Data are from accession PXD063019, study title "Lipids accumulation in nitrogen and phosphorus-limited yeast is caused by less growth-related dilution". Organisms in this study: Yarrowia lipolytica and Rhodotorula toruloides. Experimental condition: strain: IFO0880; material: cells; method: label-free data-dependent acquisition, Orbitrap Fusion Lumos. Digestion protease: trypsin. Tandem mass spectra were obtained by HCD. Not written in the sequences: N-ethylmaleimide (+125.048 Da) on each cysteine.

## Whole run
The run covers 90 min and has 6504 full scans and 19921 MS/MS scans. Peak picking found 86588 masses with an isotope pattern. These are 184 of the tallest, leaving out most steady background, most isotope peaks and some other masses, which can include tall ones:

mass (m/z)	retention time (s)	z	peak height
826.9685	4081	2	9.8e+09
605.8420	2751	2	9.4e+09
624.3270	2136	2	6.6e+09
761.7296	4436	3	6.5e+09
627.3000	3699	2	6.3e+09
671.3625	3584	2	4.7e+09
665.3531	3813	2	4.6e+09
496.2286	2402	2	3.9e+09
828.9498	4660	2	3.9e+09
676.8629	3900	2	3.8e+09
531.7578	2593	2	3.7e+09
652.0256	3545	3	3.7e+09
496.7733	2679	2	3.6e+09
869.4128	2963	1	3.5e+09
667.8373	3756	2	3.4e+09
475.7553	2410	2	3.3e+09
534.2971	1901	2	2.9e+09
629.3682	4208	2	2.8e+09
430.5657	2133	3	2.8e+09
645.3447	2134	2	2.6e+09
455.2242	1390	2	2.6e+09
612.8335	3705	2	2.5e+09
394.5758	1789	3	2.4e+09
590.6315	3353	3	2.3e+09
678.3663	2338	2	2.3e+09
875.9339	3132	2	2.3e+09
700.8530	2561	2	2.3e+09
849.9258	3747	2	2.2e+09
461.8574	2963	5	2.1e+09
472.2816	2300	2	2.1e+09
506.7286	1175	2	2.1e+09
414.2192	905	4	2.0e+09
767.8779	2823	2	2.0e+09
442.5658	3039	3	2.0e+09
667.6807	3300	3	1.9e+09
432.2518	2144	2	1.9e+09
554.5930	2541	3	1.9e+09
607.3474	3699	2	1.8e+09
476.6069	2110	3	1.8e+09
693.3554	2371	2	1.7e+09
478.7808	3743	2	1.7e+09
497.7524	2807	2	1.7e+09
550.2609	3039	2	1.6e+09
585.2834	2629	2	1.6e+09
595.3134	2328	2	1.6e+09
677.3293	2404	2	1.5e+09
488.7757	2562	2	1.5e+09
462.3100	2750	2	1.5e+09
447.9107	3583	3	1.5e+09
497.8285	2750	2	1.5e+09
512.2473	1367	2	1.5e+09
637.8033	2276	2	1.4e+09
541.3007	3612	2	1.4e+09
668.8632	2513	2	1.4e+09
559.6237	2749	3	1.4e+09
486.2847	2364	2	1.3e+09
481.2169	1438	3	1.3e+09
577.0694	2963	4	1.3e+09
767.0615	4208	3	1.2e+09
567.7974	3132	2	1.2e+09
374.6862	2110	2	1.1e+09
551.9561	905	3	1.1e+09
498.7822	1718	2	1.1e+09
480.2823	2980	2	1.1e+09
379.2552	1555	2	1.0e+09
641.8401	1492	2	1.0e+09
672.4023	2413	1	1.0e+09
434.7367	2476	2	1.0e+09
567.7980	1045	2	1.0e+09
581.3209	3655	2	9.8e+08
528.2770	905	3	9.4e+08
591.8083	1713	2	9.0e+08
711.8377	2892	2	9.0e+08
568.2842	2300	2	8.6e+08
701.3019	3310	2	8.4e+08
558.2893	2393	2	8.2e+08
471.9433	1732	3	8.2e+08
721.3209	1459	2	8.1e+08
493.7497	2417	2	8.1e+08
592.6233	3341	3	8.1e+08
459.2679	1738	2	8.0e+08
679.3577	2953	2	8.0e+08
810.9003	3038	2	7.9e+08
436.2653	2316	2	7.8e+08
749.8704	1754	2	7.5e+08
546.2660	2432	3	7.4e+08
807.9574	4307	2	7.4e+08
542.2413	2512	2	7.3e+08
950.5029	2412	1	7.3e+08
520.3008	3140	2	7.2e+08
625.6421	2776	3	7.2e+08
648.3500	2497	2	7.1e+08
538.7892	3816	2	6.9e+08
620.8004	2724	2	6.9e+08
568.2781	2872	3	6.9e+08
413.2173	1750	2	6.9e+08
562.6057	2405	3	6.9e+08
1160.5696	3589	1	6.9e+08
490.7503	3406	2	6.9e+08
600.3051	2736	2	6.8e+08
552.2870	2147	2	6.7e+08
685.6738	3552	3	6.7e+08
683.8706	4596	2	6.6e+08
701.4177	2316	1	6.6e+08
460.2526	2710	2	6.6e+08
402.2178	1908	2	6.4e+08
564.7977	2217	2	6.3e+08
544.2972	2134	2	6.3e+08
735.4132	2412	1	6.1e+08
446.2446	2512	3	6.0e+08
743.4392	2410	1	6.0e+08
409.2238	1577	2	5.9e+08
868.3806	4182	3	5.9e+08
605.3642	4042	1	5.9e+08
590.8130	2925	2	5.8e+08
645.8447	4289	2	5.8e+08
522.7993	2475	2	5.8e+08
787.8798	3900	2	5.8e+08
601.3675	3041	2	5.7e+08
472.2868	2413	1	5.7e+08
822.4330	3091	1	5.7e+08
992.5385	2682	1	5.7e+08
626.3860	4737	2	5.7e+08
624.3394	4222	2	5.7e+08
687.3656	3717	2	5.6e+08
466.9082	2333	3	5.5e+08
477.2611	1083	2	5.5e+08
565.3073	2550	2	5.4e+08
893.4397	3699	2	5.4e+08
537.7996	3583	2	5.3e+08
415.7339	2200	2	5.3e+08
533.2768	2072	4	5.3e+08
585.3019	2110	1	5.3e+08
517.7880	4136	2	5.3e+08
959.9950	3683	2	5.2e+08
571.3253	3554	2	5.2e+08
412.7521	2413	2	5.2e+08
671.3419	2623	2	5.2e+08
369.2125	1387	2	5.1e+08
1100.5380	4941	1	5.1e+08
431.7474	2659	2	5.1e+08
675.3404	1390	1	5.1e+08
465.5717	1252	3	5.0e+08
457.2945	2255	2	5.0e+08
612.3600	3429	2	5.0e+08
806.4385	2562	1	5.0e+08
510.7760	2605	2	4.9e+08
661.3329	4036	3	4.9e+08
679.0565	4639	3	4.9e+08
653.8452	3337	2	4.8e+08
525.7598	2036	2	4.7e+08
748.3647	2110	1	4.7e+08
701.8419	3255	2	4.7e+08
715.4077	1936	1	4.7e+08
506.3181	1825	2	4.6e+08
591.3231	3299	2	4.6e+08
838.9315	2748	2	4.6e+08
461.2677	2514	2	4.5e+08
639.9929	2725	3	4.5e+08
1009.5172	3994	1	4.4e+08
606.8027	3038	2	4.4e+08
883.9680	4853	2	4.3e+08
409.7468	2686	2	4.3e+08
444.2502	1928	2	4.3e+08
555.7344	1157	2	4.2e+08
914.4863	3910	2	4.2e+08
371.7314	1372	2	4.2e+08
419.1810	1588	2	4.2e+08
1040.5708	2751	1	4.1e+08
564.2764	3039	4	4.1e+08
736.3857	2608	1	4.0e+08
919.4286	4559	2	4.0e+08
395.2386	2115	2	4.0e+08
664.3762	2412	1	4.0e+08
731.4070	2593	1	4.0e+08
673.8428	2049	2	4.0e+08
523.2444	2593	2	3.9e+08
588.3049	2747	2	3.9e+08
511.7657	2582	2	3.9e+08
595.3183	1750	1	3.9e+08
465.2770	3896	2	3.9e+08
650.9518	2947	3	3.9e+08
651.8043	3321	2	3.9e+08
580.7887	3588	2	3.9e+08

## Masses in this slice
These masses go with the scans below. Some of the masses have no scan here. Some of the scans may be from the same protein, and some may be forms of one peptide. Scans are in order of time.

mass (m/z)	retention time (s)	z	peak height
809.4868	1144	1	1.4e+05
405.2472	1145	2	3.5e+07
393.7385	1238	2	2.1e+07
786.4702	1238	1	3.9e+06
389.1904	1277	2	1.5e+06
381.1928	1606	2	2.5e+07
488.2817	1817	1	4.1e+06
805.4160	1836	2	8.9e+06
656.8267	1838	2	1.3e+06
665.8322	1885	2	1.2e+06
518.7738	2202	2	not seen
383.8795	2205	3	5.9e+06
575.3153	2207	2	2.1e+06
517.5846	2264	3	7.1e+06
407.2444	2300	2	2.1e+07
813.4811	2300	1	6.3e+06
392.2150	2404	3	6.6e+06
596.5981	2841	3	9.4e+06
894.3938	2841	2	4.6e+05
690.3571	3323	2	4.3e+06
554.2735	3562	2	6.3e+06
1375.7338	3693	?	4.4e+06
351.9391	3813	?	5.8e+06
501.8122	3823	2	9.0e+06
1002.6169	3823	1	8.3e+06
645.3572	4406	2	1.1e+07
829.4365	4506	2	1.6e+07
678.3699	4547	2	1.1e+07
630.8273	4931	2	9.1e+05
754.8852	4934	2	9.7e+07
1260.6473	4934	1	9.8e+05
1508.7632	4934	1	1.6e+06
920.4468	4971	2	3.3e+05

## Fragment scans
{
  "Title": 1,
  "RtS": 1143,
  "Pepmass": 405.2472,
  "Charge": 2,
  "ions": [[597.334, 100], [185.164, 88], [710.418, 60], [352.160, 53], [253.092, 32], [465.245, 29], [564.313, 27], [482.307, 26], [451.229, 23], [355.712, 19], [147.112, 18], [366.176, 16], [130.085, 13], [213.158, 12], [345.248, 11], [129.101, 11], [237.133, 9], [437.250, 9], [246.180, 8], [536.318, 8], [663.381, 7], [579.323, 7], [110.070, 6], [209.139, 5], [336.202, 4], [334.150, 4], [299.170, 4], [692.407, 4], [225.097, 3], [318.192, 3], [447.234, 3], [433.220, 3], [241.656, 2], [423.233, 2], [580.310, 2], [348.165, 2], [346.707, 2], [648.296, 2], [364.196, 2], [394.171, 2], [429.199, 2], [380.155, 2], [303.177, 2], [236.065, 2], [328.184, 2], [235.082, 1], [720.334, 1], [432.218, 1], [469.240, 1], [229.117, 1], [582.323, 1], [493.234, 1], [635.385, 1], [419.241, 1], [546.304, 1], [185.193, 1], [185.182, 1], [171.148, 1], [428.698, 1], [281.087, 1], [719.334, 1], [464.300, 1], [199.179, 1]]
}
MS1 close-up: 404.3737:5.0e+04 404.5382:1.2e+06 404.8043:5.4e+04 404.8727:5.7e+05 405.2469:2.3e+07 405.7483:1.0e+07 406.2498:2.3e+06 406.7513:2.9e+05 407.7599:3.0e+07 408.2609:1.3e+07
Identified fragments: 147.112: y1 +K, 246.180: y2 +V, 345.248: y3 +V, 482.307: y4 +H, 241.656: y4^2, 597.334: y5 +D, 299.170: y5^2, 710.418: y6 +I, 355.712: y6^2, 213.158: b2 +VI, 328.184: b3 +D, 465.245: b4 +H, 564.313: b5 +V, 663.381: b6 +V, 129.101: y1-18, 130.085: y1-17, 464.300: y4-18, 579.323: y5-18, 580.310: y5-17, 692.407: y6-18, 346.707: y6-18^2, 447.234: b4-18, 546.304: b5-18, 185.164: a2, 437.250: a4, 536.318: a5, 635.385: a6, 209.139: internal-HV-28, 225.097: internal-DH-28, 229.117: internal-ID, 237.133: internal-HV, 253.092: internal-DH, 336.202: internal-HVV, 352.160: internal-DHV, 366.176: internal-IDH, 451.229: internal-DHVV, 110.070: Imm-H
Sequence: VIDHVVK
How sure: 95%

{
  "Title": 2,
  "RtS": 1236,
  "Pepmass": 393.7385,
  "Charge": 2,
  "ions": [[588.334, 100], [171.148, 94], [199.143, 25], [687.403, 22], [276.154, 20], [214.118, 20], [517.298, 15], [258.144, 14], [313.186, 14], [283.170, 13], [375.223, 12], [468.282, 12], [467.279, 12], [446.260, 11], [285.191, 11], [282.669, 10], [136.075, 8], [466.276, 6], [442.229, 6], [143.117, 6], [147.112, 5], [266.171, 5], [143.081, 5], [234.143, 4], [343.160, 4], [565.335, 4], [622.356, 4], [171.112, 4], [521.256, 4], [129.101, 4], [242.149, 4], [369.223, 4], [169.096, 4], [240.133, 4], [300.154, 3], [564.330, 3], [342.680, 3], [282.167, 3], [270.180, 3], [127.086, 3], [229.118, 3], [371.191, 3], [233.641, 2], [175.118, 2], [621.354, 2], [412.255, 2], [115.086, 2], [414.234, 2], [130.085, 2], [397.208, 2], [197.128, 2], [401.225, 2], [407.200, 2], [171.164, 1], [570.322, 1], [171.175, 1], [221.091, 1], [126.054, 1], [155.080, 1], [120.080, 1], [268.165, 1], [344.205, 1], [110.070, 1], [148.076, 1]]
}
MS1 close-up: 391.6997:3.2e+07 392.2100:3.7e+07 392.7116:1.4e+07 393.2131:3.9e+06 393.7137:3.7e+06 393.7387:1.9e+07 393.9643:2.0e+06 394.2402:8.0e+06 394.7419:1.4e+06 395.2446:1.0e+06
Identified fragments: 147.112: y1 +K, 276.154: y2 +E, 375.223: y3 +V, 446.260: y4 +A, 517.298: y5 +A, 588.334: y6 +A, 687.403: y7 +V, 344.205: y7^2, 199.143: b2 +VV, 270.180: b3 +A, 412.255: b5 +AA, 129.101: y1-18, 130.085: y1-17, 258.144: y2-18, 570.322: y6-18, 622.356: b7-18, 171.148: a2, 115.086: internal-AA-28, 143.081: internal-AA, 143.117: internal-VA-28, 171.112: internal-VA, 214.118: internal-AAA, 229.118: internal-VE, 242.149: internal-VAA, 300.154: internal-AVE, 313.186: internal-VAAA, 371.191: internal-AAVE
Sequence: VVAAAVEK
How sure: 99%

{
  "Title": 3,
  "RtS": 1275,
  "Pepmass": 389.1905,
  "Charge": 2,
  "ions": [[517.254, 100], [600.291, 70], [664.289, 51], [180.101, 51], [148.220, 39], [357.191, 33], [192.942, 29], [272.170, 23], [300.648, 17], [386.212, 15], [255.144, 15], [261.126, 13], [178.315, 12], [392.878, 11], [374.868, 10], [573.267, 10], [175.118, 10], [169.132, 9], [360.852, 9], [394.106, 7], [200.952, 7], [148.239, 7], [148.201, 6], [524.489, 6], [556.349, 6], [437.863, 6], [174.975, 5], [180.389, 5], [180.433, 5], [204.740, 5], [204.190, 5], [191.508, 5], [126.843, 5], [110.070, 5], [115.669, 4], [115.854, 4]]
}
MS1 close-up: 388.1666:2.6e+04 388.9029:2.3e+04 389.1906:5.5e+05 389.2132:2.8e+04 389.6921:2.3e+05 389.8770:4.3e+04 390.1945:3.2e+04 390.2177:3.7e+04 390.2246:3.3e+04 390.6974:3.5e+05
Identified fragments: 175.118: y1 +R, 272.170: y2 +P, 517.254: y5 +GGM, 664.289: y6 +M(ox), 261.126: b2 +IM(ox), 255.144: y2-17, 600.291: y6-64, 357.191: p-64^2
Sequence: IM(ox)GGMPR
How sure: 75%

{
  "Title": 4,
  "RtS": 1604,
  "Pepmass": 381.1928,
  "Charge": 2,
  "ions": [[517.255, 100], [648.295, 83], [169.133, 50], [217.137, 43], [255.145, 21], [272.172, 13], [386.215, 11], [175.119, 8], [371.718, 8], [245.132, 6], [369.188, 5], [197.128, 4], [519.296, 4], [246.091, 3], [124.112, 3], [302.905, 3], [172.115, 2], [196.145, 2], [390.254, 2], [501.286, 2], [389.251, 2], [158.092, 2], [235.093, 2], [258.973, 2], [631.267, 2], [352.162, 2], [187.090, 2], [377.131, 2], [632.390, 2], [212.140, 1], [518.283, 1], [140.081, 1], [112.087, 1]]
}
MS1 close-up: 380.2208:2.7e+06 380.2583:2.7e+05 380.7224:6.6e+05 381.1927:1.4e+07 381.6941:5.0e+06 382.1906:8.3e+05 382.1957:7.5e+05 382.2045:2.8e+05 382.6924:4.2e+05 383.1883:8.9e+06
Identified fragments: 175.119: y1 +R, 272.172: y2 +P, 517.255: y5 +GGM, 648.295: y6 +M, 245.132: b2 +IM, 158.092: y1-17, 255.145: y2-17, 631.267: y6-17, 217.137: a2, 246.091: internal-MGG, 377.131: internal-MGGM, 112.087: Imm-R-17
Sequence: IMGGMPR
How sure: 70%

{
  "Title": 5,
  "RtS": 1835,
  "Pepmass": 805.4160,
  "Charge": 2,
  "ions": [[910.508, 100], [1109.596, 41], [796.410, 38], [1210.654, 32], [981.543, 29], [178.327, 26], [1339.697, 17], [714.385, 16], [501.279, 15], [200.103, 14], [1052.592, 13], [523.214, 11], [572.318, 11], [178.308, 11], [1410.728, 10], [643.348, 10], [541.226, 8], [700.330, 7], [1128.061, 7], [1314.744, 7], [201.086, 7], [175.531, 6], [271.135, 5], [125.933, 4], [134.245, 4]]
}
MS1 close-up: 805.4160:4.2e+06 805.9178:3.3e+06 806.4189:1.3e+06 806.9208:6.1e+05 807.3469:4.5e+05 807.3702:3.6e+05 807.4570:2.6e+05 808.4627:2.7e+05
Identified fragments: 501.279: y4, 572.318: y5 +A, 643.348: y6 +A, 714.385: y7 +A, 910.508: y9 +PV, 981.543: y10 +A, 1052.592: y11 +A, 1109.596: y12 +G, 1210.654: y13 +T, 1339.697: y14 +E, 1410.728: y15 +A, 200.103: b2 +QA, 271.135: b3 +A, 700.330: b8, 541.226: b6-17, 796.410: p-18^2, 201.086: internal-AE
Sequence: QAAETGAAPVAAAPTQR
How sure: 99%

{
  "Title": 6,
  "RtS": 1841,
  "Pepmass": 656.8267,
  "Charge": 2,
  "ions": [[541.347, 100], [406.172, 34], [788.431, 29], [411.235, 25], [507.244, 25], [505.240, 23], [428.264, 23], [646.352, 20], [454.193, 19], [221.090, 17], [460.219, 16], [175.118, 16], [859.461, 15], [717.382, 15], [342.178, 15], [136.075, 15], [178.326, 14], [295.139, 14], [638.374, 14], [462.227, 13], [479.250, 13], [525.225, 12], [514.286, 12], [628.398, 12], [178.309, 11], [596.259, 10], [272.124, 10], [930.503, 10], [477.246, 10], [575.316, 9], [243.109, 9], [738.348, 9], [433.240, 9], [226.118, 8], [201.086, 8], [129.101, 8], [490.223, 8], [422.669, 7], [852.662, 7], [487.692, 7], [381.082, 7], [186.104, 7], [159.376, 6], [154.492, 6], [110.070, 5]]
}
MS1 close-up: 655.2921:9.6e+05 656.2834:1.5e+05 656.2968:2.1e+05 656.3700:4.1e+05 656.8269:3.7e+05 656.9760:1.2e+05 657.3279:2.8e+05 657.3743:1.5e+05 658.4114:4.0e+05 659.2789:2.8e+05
Identified fragments: 433.240: y4, 575.316: y6 +AA, 646.352: y7 +A, 717.382: y8 +A, 788.431: y9 +A, 859.461: y10 +A, 930.503: y11 +A, 201.086: b2 +EA, 272.124: b3 +A, 454.193: b5 +E(-h2o)A, 525.225: b6 +A, 596.259: b7 +A, 738.348: b9 +AA, 129.101: y1-18, 342.178: internal-AAAQ
Sequence: EAAE(-h2o)AAAAAAAAQSK
How sure: 90%

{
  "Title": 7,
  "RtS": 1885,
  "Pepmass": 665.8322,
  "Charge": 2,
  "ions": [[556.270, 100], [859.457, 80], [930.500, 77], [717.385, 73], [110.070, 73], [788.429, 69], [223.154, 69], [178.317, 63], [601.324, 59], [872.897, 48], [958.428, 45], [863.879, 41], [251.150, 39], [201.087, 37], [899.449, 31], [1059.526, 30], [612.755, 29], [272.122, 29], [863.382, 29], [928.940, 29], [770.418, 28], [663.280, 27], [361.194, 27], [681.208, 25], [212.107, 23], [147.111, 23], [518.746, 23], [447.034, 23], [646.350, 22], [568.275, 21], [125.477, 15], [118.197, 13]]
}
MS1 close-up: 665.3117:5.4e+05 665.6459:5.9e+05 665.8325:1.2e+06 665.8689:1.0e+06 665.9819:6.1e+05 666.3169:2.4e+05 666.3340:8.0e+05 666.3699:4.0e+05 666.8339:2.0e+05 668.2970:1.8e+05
Relative to scan 6, this peptide measures about 18.01 Da heavier. Shared peaks include that scan's b2, b3, y7, y8, y9, y10 and y11.
Identified fragments: 147.111: y1 +K, 646.350: y7, 717.385: y8 +A, 788.429: y9 +A, 859.457: y10 +A, 930.500: y11 +A, 1059.526: y12 +E, 201.087: b2 +EA, 272.122: b3 +A, 770.418: y9-18
Sequence: EAAEAAAAAAAAQSK
How sure: 98%

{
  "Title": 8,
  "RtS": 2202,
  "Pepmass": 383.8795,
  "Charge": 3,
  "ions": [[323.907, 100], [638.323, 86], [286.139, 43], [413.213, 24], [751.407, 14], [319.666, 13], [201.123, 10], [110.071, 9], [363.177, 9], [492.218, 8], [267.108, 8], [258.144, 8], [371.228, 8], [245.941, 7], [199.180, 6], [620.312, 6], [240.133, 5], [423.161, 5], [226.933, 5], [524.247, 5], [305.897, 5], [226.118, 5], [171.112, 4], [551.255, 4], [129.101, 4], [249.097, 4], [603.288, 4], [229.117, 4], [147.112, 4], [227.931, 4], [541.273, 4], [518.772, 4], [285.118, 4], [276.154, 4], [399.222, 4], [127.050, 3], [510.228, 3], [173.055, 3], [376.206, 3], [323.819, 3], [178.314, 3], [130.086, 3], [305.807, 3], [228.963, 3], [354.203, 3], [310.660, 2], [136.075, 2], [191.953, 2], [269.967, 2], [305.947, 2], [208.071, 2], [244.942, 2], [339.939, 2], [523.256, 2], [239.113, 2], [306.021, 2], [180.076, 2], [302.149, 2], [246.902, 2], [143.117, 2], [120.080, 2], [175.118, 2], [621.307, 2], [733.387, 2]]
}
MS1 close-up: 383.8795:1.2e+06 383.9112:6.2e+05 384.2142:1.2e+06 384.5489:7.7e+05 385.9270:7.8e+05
Identified fragments: 147.112: y1 +K, 276.154: y2 +E, 413.213: y3 +H, 541.273: y4 +Q, 638.323: y5 +P, 319.666: y5^2, 751.407: y6 +L, 376.206: y6^2, 518.772: y9^2 +GDL, 171.112: b2 +IG, 286.139: b3 +D, 399.222: b4 +L, 129.101: y1-18, 130.086: y1-17, 523.256: y4-18, 524.247: y4-17, 620.312: y5-18, 310.660: y5-18^2, 143.117: a2, 258.144: a3, 371.228: a4, 173.055: internal-GD, 201.123: internal-DL-28, 226.118: internal-PQ, 229.117: internal-DL, 239.113: internal-HE-28, 249.097: internal-HE-18, 267.108: internal-HE, 363.177: internal-PQH, 492.218: internal-PQHE, 110.071: Imm-H
Sequence: IGDLLPQHEK
How sure: 99%

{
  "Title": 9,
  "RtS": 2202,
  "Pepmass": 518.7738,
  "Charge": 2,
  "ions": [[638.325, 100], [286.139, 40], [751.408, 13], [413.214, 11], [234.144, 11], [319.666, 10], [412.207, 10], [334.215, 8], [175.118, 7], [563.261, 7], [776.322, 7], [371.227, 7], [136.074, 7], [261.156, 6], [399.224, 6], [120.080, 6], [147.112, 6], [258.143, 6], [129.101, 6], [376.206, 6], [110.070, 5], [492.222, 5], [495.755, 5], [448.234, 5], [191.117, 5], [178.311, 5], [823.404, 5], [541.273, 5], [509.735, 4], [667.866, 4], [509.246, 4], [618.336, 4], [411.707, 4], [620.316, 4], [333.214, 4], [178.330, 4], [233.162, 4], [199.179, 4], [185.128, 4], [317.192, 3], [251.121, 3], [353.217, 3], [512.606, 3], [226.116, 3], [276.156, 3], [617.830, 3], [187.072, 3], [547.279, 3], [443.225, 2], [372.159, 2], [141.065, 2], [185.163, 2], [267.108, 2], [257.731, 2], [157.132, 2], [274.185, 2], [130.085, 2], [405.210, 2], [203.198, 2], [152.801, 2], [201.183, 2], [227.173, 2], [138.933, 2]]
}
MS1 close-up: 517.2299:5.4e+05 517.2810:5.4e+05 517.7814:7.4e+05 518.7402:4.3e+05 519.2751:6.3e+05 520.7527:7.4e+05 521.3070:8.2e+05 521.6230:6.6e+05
Against scan 8, this peptide measures about 113.08 Da lighter. Recurring here: that scan's y1, y2, y3, y4, y5, y5^2, y6 and y6^2. Moved by the same mass: that scan's b4 to 286.139 (b3 here).
Identified fragments: 147.112: y1 +K, 276.156: y2 +E, 413.214: y3 +H, 541.273: y4 +Q, 638.325: y5 +P, 319.666: y5^2, 751.408: y6 +L, 376.206: y6^2, 286.139: b3 +GDL, 399.224: b4 +L, 129.101: y1-18, 130.085: y1-17, 620.316: y5-18, 258.143: a3, 371.227: a4, 199.179: internal-LL-28, 226.116: internal-PQ, 227.173: internal-LL, 267.108: internal-HE, 492.222: internal-PQHE, 110.070: Imm-H
Sequence: GDLLPQHEK
How sure: 99%

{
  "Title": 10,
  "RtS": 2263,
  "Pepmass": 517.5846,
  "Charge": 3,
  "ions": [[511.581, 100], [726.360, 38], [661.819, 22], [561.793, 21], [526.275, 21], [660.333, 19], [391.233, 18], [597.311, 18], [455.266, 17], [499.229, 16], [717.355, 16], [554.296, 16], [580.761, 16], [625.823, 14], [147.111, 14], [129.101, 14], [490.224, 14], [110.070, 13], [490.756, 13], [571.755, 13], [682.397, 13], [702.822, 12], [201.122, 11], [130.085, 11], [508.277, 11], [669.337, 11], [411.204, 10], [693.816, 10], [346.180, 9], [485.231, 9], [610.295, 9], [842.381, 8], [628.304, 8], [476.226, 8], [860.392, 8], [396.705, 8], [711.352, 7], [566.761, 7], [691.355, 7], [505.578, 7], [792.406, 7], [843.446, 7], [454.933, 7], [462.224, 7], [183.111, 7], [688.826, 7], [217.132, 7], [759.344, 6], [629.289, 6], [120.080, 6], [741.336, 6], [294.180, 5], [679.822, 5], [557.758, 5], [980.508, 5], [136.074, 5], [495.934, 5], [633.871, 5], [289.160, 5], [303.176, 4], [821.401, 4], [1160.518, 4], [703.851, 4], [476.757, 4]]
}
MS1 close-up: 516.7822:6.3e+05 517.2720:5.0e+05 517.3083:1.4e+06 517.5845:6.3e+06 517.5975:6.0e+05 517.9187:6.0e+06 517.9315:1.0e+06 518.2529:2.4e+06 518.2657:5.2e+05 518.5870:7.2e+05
Identified fragments: 147.111: y1 +K, 294.180: y2 +F, 391.233: y3 +P, 554.296: y4 +Y, 691.355: y5 +H, 346.180: y5^2, 792.406: y6 +T, 396.705: y6^2, 462.224: y7^2 +M, 661.819: y10^2 +QRD, 711.352: y11^2 +V, 628.304: b5, 759.344: b6 +M, 860.392: b7 +T, 499.229: b8^2 +H, 1160.518: b9 +Y, 580.761: b9^2, 629.289: b10^2 +P, 702.822: b11^2 +F, 129.101: y1-18, 130.085: y1-17, 610.295: b5-18, 741.336: b6-18, 842.381: b7-18, 490.224: b8-18^2, 571.755: b9-18^2, 693.816: b11-18^2, 201.122: a2, 511.581: p-18^3, 110.070: Imm-H, 120.080: Imm-F, 136.074: Imm-Y
Sequence: EVQRDMTHYPFK
How sure: 99%

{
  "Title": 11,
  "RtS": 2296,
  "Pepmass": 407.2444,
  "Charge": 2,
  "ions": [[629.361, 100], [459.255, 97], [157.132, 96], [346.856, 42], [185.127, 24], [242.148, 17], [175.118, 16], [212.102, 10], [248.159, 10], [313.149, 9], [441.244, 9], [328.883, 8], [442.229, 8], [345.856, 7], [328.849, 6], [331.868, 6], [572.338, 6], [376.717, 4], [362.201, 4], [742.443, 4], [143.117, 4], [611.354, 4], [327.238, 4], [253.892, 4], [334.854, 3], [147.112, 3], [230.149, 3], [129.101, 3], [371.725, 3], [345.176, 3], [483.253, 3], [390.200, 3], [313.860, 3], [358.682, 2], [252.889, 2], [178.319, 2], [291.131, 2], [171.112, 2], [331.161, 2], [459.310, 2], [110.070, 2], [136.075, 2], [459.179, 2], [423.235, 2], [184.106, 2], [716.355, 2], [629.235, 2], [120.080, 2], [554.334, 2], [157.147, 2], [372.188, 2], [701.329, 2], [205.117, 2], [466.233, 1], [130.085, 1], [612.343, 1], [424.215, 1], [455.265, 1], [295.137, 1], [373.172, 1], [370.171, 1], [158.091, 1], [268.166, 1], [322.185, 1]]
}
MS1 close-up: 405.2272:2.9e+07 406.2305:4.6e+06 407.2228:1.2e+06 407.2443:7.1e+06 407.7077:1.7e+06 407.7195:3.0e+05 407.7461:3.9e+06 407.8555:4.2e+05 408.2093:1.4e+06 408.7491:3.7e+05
Identified fragments: 147.112: y1 +K, 248.159: y2 +T, 362.201: y3 +N, 459.255: y4 +P, 572.338: y5 +L, 629.361: y6 +G, 742.443: y7 +L, 371.725: y7^2, 185.127: b2 +AL, 242.148: b3 +G, 129.101: y1-18, 130.085: y1-17, 230.149: y2-18, 345.176: y3-17, 441.244: y4-18, 442.229: y4-17, 611.354: y6-18, 157.132: a2, 143.117: internal-LG-28, 171.112: internal-LG, 184.106: internal-PN-28, 212.102: internal-PN, 268.166: internal-GLP, 295.137: internal-PNT-18, 313.149: internal-PNT
Sequence: ALGLPNTK
How sure: 99%

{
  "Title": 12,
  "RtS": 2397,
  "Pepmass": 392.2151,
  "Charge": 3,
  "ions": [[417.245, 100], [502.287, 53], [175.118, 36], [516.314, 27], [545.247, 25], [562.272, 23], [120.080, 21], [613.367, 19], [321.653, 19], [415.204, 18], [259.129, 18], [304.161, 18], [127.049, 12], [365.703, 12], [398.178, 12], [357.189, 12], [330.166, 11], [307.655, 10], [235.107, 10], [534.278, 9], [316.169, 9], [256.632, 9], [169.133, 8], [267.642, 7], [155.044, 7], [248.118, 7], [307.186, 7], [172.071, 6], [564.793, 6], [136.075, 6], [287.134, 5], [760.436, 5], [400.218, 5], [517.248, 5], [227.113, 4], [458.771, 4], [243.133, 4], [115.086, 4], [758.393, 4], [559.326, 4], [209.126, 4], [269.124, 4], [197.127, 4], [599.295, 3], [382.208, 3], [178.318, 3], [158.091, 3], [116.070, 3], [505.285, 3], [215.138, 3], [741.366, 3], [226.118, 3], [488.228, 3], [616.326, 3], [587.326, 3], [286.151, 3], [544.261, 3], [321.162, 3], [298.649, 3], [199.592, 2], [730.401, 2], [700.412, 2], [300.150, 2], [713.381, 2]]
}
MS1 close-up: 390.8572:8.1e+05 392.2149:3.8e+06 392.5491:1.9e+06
Identified fragments: 175.118: y1 +R, 304.161: y2 +E, 417.245: y3 +L, 209.126: y3^2, 516.314: y4 +V, 613.367: y5 +P, 307.186: y5^2, 760.436: y6 +F, 458.771: y7^2 +R, 502.287: y8^2 +S, 172.071: b2 +GN, 415.204: b4 +SR, 562.272: b5 +F, 330.166: b6^2 +P, 758.393: b7 +V, 158.091: y1-17, 286.151: y2-18, 287.134: y2-17, 400.218: y3-17, 155.044: b2-17, 398.178: b4-17, 199.592: b4-17^2, 544.261: b5-18, 545.247: b5-17, 321.162: b6-18^2, 321.653: b6-17^2, 741.366: b7-17, 534.278: a5, 730.401: a7, 169.133: internal-PV-28, 197.127: internal-PV, 215.138: internal-LE-28, 243.133: internal-LE, 120.080: Imm-F
Sequence: GNSRFPVLER
How sure: 99%

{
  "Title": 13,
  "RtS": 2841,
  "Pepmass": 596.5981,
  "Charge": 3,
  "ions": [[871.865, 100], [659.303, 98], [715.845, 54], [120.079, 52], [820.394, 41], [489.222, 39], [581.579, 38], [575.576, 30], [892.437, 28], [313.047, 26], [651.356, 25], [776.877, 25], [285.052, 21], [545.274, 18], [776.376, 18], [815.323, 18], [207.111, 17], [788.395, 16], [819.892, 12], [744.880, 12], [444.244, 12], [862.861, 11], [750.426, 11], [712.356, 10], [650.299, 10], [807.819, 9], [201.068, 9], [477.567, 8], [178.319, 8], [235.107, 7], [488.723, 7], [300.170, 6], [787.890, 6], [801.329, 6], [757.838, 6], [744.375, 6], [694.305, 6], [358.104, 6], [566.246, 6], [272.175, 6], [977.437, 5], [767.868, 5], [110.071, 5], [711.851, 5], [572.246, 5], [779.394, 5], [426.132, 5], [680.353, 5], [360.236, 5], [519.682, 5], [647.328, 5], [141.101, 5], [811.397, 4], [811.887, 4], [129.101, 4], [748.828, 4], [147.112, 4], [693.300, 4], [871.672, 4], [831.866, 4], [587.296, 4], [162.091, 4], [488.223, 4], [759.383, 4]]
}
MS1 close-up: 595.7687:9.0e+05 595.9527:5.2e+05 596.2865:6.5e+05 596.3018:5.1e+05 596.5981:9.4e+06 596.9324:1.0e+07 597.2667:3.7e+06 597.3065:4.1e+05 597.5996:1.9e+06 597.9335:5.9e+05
Identified fragments: 147.112: y1 +K, 360.236: y3 +GR, 651.356: y5 +YQ, 750.426: y6 +V, 444.244: y7^2 +H, 545.274: y9^2 +SD, 659.303: y10^2 +C, 715.845: y11^2 +I, 477.567: y11^3, 358.104: b2 +CE, 519.682: b7^2, 129.101: y1-18, 650.299: y10-18^2, 201.068: a1, 110.071: Imm-H
Sequence: CEICSDHVYQGRK
How sure: 99%

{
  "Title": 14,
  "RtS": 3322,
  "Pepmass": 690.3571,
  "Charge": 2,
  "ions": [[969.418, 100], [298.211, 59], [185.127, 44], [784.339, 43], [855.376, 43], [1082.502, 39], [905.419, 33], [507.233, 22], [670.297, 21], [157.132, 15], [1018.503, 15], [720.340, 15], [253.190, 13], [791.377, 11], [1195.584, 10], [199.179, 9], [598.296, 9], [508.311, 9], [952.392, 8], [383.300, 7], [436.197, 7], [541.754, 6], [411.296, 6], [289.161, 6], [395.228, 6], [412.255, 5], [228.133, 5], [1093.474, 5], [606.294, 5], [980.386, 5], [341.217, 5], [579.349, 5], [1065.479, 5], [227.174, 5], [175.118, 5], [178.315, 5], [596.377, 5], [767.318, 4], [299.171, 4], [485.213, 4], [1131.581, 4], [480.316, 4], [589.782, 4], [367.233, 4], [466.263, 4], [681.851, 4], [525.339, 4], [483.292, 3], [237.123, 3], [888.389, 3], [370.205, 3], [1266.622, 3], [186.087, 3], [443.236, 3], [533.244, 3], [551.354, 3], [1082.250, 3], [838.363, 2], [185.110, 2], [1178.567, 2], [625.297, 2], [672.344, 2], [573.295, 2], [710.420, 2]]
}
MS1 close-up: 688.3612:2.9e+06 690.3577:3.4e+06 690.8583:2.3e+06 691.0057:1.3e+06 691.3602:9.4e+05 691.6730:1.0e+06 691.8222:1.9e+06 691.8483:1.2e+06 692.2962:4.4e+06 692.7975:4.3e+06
Identified fragments: 175.118: y1 +R, 289.161: y2 +N, 436.197: y3 +M(ox), 507.233: y4 +A, 670.297: y5 +Y, 784.339: y6 +N, 855.376: y7 +A, 969.418: y8 +N, 485.213: y8^2, 1082.502: y9 +L, 541.754: y9^2, 1195.584: y10 +L, 598.296: y10^2, 1266.622: y11 +A, 185.127: b2 +LA, 298.211: b3 +L, 411.296: b4 +L, 525.339: b5 +N, 596.377: b6 +A, 710.420: b7 +N, 443.236: y4-64, 606.294: y5-64, 720.340: y6-64, 767.318: y6-17, 791.377: y7-64, 905.419: y8-64, 952.392: y8-17, 1018.503: y9-64, 1065.479: y9-17, 533.244: y9-17^2, 1131.581: y10-64, 1178.567: y10-17, 589.782: y10-17^2, 625.297: y11-17^2, 508.311: b5-17, 579.349: b6-17, 157.132: a2, 383.300: a4, 186.087: internal-NA, 199.179: internal-LL-28, 227.174: internal-LL, 228.133: internal-LN, 299.171: internal-LNA, 341.217: internal-LLN, 412.255: internal-ALLN
Sequence: LALLNANYAM(ox)NR
How sure: 99%

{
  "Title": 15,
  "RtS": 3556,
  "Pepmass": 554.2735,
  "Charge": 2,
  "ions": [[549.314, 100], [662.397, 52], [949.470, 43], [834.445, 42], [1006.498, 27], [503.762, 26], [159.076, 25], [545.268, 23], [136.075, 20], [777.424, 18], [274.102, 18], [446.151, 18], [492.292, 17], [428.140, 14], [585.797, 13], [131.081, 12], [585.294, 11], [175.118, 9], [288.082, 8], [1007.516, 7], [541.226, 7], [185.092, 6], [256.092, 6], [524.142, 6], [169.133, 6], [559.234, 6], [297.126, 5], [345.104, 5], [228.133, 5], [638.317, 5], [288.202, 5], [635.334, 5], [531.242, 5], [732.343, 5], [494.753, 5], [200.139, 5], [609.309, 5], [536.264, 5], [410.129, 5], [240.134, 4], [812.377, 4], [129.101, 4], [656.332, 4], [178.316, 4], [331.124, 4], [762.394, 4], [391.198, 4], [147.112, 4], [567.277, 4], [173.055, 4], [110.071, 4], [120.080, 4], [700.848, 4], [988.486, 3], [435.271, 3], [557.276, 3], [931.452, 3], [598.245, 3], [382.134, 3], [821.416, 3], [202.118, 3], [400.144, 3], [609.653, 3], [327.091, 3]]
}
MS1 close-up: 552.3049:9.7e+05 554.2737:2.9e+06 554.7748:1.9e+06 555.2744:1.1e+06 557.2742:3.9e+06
Identified fragments: 175.118: y1 +R, 288.202: y2 +L, 435.271: y3 +F, 492.292: y4 +G, 549.314: y5 +G, 662.397: y6 +L, 777.424: y7 +D, 834.445: y8 +G, 949.470: y9 +D, 1006.498: y10 +G, 159.076: b2 +TG, 274.102: b3 +D, 331.124: b4 +G, 446.151: b5 +D, 559.234: b6 +L, 988.486: y10-18, 256.092: b3-18, 428.140: b5-18, 541.226: b6-18, 598.245: b7-18, 131.081: a2, 531.242: a6, 545.268: p-18^2, 173.055: internal-GD, 228.133: internal-LGG, 288.082: internal-DGD, 345.104: internal-GDGD, 120.080: Imm-F
Sequence: TGDGDLGGFLR
How sure: 99%

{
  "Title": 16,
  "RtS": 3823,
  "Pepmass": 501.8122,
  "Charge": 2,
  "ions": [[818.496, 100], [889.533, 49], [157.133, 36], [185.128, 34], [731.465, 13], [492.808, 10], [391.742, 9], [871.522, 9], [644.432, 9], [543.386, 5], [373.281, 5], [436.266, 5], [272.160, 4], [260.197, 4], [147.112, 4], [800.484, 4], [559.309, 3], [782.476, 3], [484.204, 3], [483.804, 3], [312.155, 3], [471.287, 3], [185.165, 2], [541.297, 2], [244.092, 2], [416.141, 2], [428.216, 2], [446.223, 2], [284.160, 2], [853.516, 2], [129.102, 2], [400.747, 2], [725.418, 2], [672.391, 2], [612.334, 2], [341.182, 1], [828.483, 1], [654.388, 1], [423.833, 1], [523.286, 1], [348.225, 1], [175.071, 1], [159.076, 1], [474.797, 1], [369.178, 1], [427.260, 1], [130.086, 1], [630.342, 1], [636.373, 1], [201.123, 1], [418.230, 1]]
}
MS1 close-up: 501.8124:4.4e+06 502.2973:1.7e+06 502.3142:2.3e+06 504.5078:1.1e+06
Identified fragments: 147.112: y1 +K, 260.197: y2 +L, 373.281: y3 +L, 543.386: y5 +GL, 644.432: y6 +T, 731.465: y7 +S, 818.496: y8 +S, 889.533: y9 +A, 185.128: b2 +IA, 272.160: b3 +S, 630.342: b7, 129.102: y1-18, 130.086: y1-17, 800.484: y8-18, 400.747: y8-18^2, 871.522: y9-18, 436.266: y9-18^2, 341.182: b4-18, 612.334: b7-18, 725.418: b8-18, 157.133: a2, 492.808: p-18^2, 159.076: internal-AS, 175.071: internal-SS
Sequence: IASSTGLLLK
How sure: 95%

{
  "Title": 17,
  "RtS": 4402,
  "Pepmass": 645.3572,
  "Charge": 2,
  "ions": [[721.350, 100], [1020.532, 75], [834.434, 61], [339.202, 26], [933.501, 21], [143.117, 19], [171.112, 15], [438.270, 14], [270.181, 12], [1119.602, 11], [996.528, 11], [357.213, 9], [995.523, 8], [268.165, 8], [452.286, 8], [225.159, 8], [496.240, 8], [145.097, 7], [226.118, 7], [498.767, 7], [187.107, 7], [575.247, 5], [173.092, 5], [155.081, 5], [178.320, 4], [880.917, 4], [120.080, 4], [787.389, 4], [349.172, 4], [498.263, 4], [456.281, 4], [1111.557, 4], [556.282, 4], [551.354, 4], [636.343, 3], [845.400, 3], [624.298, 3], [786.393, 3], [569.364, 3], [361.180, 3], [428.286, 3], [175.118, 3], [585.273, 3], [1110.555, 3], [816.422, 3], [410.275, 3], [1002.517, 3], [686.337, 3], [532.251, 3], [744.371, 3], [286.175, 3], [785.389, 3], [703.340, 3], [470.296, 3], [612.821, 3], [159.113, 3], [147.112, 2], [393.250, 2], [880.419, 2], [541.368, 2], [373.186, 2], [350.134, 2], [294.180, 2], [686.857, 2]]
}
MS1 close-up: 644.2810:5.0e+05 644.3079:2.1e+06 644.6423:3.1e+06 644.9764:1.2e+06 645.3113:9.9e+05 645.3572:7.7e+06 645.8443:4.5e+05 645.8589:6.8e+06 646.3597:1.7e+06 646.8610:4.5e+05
Identified fragments: 147.112: y1 +K, 349.172: y3 +SD, 496.240: y4 +F, 624.298: y5 +Q, 721.350: y6 +P, 361.180: y6^2, 834.434: y7 +L, 933.501: y8 +V, 1020.532: y9 +S, 1119.602: y10 +V, 171.112: b2 +GL, 270.181: b3 +V, 357.213: b4 +S, 456.281: b5 +V, 569.364: b6 +L, 703.340: y6-18, 816.422: y7-18, 1002.517: y9-18, 339.202: b4-18, 438.270: b5-18, 551.354: b6-18, 143.117: a2, 428.286: a5, 541.368: a6, 159.113: internal-VS-28, 187.107: internal-VS, 226.118: internal-PQ, 268.165: internal-VSV-18, 286.175: internal-VSV, 350.134: internal-FSD, 373.186: internal-PQF, 575.247: internal-PQFSD, 120.080: Imm-F
Sequence: GLVSVLPQFSDK
How sure: 99%
Further peaks fit a co-eluting peptide: ATADSDFLDPLSLSHADR/3 at m/z 644.31, with 173.092: b2, 175.118: y1, 585.273: y5, 785.389: y7, 995.523: y9, 1110.555: y10

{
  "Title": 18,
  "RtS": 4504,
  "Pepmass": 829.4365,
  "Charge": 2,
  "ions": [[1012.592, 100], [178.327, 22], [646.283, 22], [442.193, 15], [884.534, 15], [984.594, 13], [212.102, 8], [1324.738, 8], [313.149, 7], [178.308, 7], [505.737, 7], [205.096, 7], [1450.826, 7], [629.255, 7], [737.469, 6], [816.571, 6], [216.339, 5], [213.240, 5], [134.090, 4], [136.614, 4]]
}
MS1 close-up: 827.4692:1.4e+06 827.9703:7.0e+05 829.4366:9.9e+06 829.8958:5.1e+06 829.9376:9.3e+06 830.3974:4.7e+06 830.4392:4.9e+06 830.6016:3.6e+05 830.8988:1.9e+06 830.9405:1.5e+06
Identified fragments: 205.096: y1 +W, 646.283: y5, 737.469: b7, 884.534: b8 +F, 1012.592: b9 +Q, 1324.738: b12 +PNT, 629.255: y5-17, 984.594: a9, 212.102: internal-PN, 313.149: internal-PNT, 442.193: internal-PNTE
Sequence: LGLRPTVFQPNTEW
How sure: 90%

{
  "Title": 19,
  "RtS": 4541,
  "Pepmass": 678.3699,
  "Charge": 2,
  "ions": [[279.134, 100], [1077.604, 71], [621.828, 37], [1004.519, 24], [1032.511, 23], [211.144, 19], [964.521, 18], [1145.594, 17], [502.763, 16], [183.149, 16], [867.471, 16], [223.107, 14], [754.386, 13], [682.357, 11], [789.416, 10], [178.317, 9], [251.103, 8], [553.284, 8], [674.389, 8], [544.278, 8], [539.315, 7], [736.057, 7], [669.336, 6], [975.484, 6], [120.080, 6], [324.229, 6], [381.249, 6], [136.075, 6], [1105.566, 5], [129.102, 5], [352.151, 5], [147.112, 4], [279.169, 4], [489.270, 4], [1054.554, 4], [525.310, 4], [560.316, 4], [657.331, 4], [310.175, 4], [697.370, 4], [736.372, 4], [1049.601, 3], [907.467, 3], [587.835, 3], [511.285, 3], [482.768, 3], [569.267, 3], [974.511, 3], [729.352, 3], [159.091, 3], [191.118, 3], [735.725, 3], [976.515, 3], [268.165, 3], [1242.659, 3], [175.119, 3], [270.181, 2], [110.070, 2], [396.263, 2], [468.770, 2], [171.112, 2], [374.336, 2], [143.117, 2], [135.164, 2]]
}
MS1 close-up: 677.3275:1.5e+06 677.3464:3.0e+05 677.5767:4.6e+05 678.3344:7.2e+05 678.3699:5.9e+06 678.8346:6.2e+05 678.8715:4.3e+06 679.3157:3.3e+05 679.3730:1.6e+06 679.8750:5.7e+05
Identified fragments: 279.134: y2 +PY, 489.270: y4 +PI, 674.389: y6 +GK, 789.416: y7 +D, 975.484: y8 +W, 1032.511: y9 +G, 1145.594: y10 +L, 1242.659: y11 +P, 621.828: y11^2, 211.144: b2 +LP, 324.229: b3 +L, 381.249: b4 +G, 682.357: b6 +WD, 867.471: b8 +GK, 964.521: b9 +P, 482.768: b9^2, 1077.604: b10 +I, 539.315: b10^2, 587.835: b11^2 +P, 183.149: a2, 143.117: internal-LG-28, 171.112: internal-LG, 268.165: internal-PLG, 396.263: internal-GKPI, 569.267: internal-PLGWD, 136.075: Imm-Y, 159.091: Imm-W
Sequence: LPLGWDGKPIPY
How sure: 99%

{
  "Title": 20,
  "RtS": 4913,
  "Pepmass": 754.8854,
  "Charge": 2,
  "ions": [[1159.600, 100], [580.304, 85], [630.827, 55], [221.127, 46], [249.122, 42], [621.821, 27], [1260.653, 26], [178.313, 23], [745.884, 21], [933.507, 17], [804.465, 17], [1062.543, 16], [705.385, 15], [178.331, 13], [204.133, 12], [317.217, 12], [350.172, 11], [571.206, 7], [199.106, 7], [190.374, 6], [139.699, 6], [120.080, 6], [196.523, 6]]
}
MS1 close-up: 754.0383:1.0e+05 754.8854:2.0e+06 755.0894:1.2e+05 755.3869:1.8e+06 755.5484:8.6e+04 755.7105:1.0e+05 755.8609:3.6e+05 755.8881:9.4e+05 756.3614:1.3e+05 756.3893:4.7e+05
Identified fragments: 204.133: y2 +GK, 317.217: y3 +L, 705.385: y7, 804.465: y8 +V, 933.507: y9 +E, 1062.543: y10 +E, 1159.600: y11 +P, 580.304: y11^2, 1260.653: y12 +T, 630.827: y12^2, 249.122: b2 +TF, 350.172: b3 +T, 621.821: y12-18^2, 221.127: a2, 745.884: p-18^2, 199.106: internal-TP, 120.080: Imm-F
Sequence: TFTPEEVSAMVLGK
How sure: 99%

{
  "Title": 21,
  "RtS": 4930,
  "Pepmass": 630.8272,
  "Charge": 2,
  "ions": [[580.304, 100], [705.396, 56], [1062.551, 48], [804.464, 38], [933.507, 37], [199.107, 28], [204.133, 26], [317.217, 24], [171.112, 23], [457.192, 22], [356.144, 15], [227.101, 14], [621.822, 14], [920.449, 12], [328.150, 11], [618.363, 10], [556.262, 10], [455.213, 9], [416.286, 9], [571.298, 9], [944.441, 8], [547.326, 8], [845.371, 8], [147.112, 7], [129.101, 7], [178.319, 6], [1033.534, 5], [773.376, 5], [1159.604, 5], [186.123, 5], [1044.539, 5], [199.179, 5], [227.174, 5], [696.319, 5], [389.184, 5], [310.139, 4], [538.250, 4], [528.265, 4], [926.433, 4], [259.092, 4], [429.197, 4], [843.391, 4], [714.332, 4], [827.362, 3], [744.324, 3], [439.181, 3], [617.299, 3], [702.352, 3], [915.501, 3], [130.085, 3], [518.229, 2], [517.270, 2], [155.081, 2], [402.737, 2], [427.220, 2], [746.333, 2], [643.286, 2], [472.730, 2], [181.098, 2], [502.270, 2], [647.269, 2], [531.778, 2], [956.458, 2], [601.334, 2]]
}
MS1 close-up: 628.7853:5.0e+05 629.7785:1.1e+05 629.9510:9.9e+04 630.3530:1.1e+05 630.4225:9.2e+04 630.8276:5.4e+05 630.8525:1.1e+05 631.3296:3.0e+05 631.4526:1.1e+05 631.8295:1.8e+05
Against scan 20, the neutral mass is about 248.12 Da lighter. Recurring here: that scan's y2, y3, y7, y8, y9, y10, y11 and y11^2.
Identified fragments: 147.112: y1 +K, 204.133: y2 +G, 317.217: y3 +L, 416.286: y4 +V, 547.326: y5 +M, 618.363: y6 +A, 705.396: y7 +S, 804.464: y8 +V, 402.737: y8^2, 933.507: y9 +E, 1062.551: y10 +E, 531.778: y10^2, 1159.604: y11 +P, 580.304: y11^2, 199.107: b2 +TP, 328.150: b3 +E, 457.192: b4 +E, 556.262: b5 +V, 643.286: b6 +S, 714.332: b7 +A, 845.371: b8 +M, 944.441: b9 +V, 129.101: y1-18, 130.085: y1-17, 186.123: y2-18, 601.334: y6-17, 915.501: y9-18, 1044.539: y10-18, 571.298: y11-18^2, 181.098: b2-18, 310.139: b3-18, 439.181: b4-18, 538.250: b5-18, 696.319: b7-18, 827.362: b8-18, 926.433: b9-18, 171.112: a2, 429.197: a4, 528.265: a5, 621.822: p-18^2, 227.101: internal-PE, 259.092: internal-EE, 356.144: internal-PEE, 389.184: internal-VSAM, 455.213: internal-PEEV
Sequence: TPEEVSAMVLGK
How sure: 99%

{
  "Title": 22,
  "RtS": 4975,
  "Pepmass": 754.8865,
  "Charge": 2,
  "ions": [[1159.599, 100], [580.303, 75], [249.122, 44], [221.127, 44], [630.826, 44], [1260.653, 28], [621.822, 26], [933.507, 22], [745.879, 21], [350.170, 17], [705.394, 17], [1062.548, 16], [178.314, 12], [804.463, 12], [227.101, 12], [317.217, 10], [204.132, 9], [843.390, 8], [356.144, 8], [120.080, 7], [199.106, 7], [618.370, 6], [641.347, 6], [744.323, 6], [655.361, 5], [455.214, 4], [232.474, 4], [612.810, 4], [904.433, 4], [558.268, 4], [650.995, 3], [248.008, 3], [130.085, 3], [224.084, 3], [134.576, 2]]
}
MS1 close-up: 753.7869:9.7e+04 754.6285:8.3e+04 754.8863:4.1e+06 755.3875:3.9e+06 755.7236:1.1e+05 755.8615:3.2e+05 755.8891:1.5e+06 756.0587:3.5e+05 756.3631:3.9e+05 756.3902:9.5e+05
Same precursor as scan 20. Recurring here: that scan's y7, y8, y9, y10, y11, y11^2, y12 and y12^2.
Identified fragments: 204.132: y2 +GK, 317.217: y3 +L, 705.394: y7, 804.463: y8 +V, 933.507: y9 +E, 1062.548: y10 +E, 1159.599: y11 +P, 580.303: y11^2, 1260.653: y12 +T, 630.826: y12^2, 249.122: b2 +TF, 350.170: b3 +T, 130.085: y1-17, 621.822: y12-18^2, 221.127: a2, 745.879: p-18^2, 199.106: internal-TP, 227.101: internal-PE, 356.144: internal-PEE, 455.214: internal-PEEV, 120.080: Imm-F
Sequence: TFTPEEVSAMVLGK
How sure: 99%

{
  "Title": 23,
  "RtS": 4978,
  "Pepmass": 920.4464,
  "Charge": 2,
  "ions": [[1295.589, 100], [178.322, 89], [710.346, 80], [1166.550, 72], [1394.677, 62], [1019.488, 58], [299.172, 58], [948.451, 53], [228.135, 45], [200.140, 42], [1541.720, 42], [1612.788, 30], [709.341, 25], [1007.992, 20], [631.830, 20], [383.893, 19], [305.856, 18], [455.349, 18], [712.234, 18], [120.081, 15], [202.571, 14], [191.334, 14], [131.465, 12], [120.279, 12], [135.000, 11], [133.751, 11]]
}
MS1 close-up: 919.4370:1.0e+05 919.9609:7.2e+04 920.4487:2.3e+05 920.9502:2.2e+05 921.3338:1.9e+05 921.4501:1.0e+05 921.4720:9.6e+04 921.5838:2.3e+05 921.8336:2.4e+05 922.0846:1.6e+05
Identified fragments: 948.451: y9, 1019.488: y10 +A, 1166.550: y11 +F, 1295.589: y12 +E, 1394.677: y13 +V, 1541.720: y14 +F, 1612.788: y15 +A, 228.135: b2 +NI, 299.172: b3 +A, 200.140: a2, 120.081: Imm-F
Sequence: NIAFVEFADEQSSGVAR
How sure: 90%

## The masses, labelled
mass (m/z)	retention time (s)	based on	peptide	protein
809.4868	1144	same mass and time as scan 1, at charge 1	VIDHVVK	non-chaperonin molecular chaperone ATPase (A0A0K3C4V2)
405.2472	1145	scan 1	VIDHVVK	non-chaperonin molecular chaperone ATPase (A0A0K3C4V2)
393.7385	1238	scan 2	VVAAAVEK	glycine dehydrogenase (aminomethyl-transferring) (A0A061B115)
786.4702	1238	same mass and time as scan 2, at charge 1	VVAAAVEK	glycine dehydrogenase (aminomethyl-transferring) (A0A061B115)
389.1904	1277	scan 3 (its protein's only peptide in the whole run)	IM(ox)GGMPR (uncertain)	BY PROTMAP: gi|472588648|gb|EMS26120.1| DUF1752 family protein [Rhodosporidium toruloides NP11] gi|647396437|emb|CDR38637.1| RHTO0S03e11628g1_1 [Rhodosporidium toruloides] (A0A0K3CS61), if the peptide is right (rests on one peptide)
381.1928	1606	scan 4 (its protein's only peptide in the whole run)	IMGGMPR (uncertain)	BY PROTMAP: gi|472588648|gb|EMS26120.1| DUF1752 family protein [Rhodosporidium toruloides NP11] gi|647396437|emb|CDR38637.1| RHTO0S03e11628g1_1 [Rhodosporidium toruloides] (A0A0K3CS61), if the peptide is right (rests on one peptide)
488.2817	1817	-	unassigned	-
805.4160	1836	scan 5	QAAETGAAPVAAAPTQR	RHTO0S08e05204g1_1 (A0A061B7A1)
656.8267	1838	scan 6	EAAE(-h2o)AAAAAAAAQSK	BY PROTMAP: gi|647398855|emb|CDR43090.1| RHTO0S07e08196g1_1 [Rhodosporidium toruloides] (A0A0K3CHQ9)
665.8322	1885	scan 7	EAAEAAAAAAAAQSK	BY PROTMAP: gi|647398855|emb|CDR43090.1| RHTO0S07e08196g1_1 [Rhodosporidium toruloides] (A0A0K3CHQ9)
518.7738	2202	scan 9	GDLLPQHEK	AAA protein C-terminal winged helix domain-containing protein (A0A0K3C976)
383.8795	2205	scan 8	IGDLLPQHEK	AAA protein C-terminal winged helix domain-containing protein (A0A0K3C976)
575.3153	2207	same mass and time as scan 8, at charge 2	IGDLLPQHEK	AAA protein C-terminal winged helix domain-containing protein (A0A0K3C976)
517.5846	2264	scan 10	EVQRDMTHYPFK	non-chaperonin molecular chaperone ATPase (A0A0K3C4V2)
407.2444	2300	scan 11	ALGLPNTK	BY PROTMAP: gi|647398855|emb|CDR43090.1| RHTO0S07e08196g1_1 [Rhodosporidium toruloides] (A0A0K3CHQ9)
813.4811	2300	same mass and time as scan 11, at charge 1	ALGLPNTK	BY PROTMAP: gi|647398855|emb|CDR43090.1| RHTO0S07e08196g1_1 [Rhodosporidium toruloides] (A0A0K3CHQ9)
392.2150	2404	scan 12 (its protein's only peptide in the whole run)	GNSRFPVLER	BY PROTMAP: gi|472582342|gb|EMS20034.1| R3H domain containing protein [Rhodosporidium toruloides NP11] gi|647400247|emb|CDR45534.1| RHTO0S11e01728g1_1 [Rhodosporidium toruloides] (A0A0K3C7Q6) (rests on one peptide)
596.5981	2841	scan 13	CEICSDHVYQGRK	BY PROTMAP: gi|647398855|emb|CDR43090.1| RHTO0S07e08196g1_1 [Rhodosporidium toruloides] (A0A0K3CHQ9)
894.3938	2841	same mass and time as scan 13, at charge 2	CEICSDHVYQGRK	BY PROTMAP: gi|647398855|emb|CDR43090.1| RHTO0S07e08196g1_1 [Rhodosporidium toruloides] (A0A0K3CHQ9)
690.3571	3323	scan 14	LALLNANYAM(ox)NR	glycine dehydrogenase (aminomethyl-transferring) (A0A061B115)
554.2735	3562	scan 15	TGDGDLGGFLR	AAA protein C-terminal winged helix domain-containing protein (A0A0K3C976)
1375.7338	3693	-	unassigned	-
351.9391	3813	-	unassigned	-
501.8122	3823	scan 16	IASSTGLLLK	CTP synthase (A0A2T0A3H6)
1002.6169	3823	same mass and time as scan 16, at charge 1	IASSTGLLLK	CTP synthase (A0A2T0A3H6)
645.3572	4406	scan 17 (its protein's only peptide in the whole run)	GLVSVLPQFSDK	BY PROTMAP: gi|342319027|gb|EGU10979.1| Other/SCY1 protein kinase [Rhodotorula glutinis ATCC 204091] (A0A0K3CTW3) (rests on one peptide)
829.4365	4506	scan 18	LGLRPTVFQPNTEW	CTP synthase (A0A2T0A3H6)
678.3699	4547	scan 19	LPLGWDGKPIPY	BY PROTMAP: gi|647398855|emb|CDR43090.1| RHTO0S07e08196g1_1 [Rhodosporidium toruloides] (A0A0K3CHQ9)
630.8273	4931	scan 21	TPEEVSAMVLGK	non-chaperonin molecular chaperone ATPase (A0A0K3C4V2)
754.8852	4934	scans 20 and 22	TFTPEEVSAMVLGK	non-chaperonin molecular chaperone ATPase (A0A0K3C4V2)
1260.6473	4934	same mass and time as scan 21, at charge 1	TPEEVSAMVLGK	non-chaperonin molecular chaperone ATPase (A0A0K3C4V2)
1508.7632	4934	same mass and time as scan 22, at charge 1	TFTPEEVSAMVLGK	non-chaperonin molecular chaperone ATPase (A0A0K3C4V2)
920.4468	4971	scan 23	NIAFVEFADEQSSGVAR	RHTO0S08e05204g1_1 (A0A061B7A1)

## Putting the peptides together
- Scans 1, 10, 20, 21 and 22: 4 peptides of non-chaperonin molecular chaperone ATPase (FGENESH: predicted gene_1.540, A0A0K3C4V2). These scans cover residues 109-120, 141-154 and 264-270 of its 658 residues.
- Scans 2 and 14: 2 peptides of glycine dehydrogenase (aminomethyl-transferring) (RHTO0S_05e06458g, A0A061B115). These scans cover residues 433-440 and 888-899 of its 1068 residues.
- Scans 5 and 23: 2 peptides of RHTO0S08e05204g1_1 (RHTO0S_08e05204g, A0A061B7A1). These scans cover residues 182-198 and 249-265 of its 298 residues.
- Scans 6, 7, 11, 13 and 19: 4 peptides of BY PROTMAP: gi|647398855|emb|CDR43090.1| RHTO0S07e08196g1_1 [Rhodosporidium toruloides] (FGENESH: predicted gene_7.271, A0A0K3CHQ9). These scans cover residues 377-391, 415-426, 440-452 and 469-476 of its 533 residues.
- Scans 8, 9 and 15: 3 peptides of AAA protein C-terminal winged helix domain-containing protein (FGENESH: predicted gene_2.458, A0A0K3C976). These scans cover residues 549-559 and 562-571 of its 599 residues.
- Scans 16 and 18: 2 peptides of CTP synthase (AAT19DRAFT_16475, A0A2T0A3H6). These scans cover residues 19-28 and 455-468 of its 600 residues.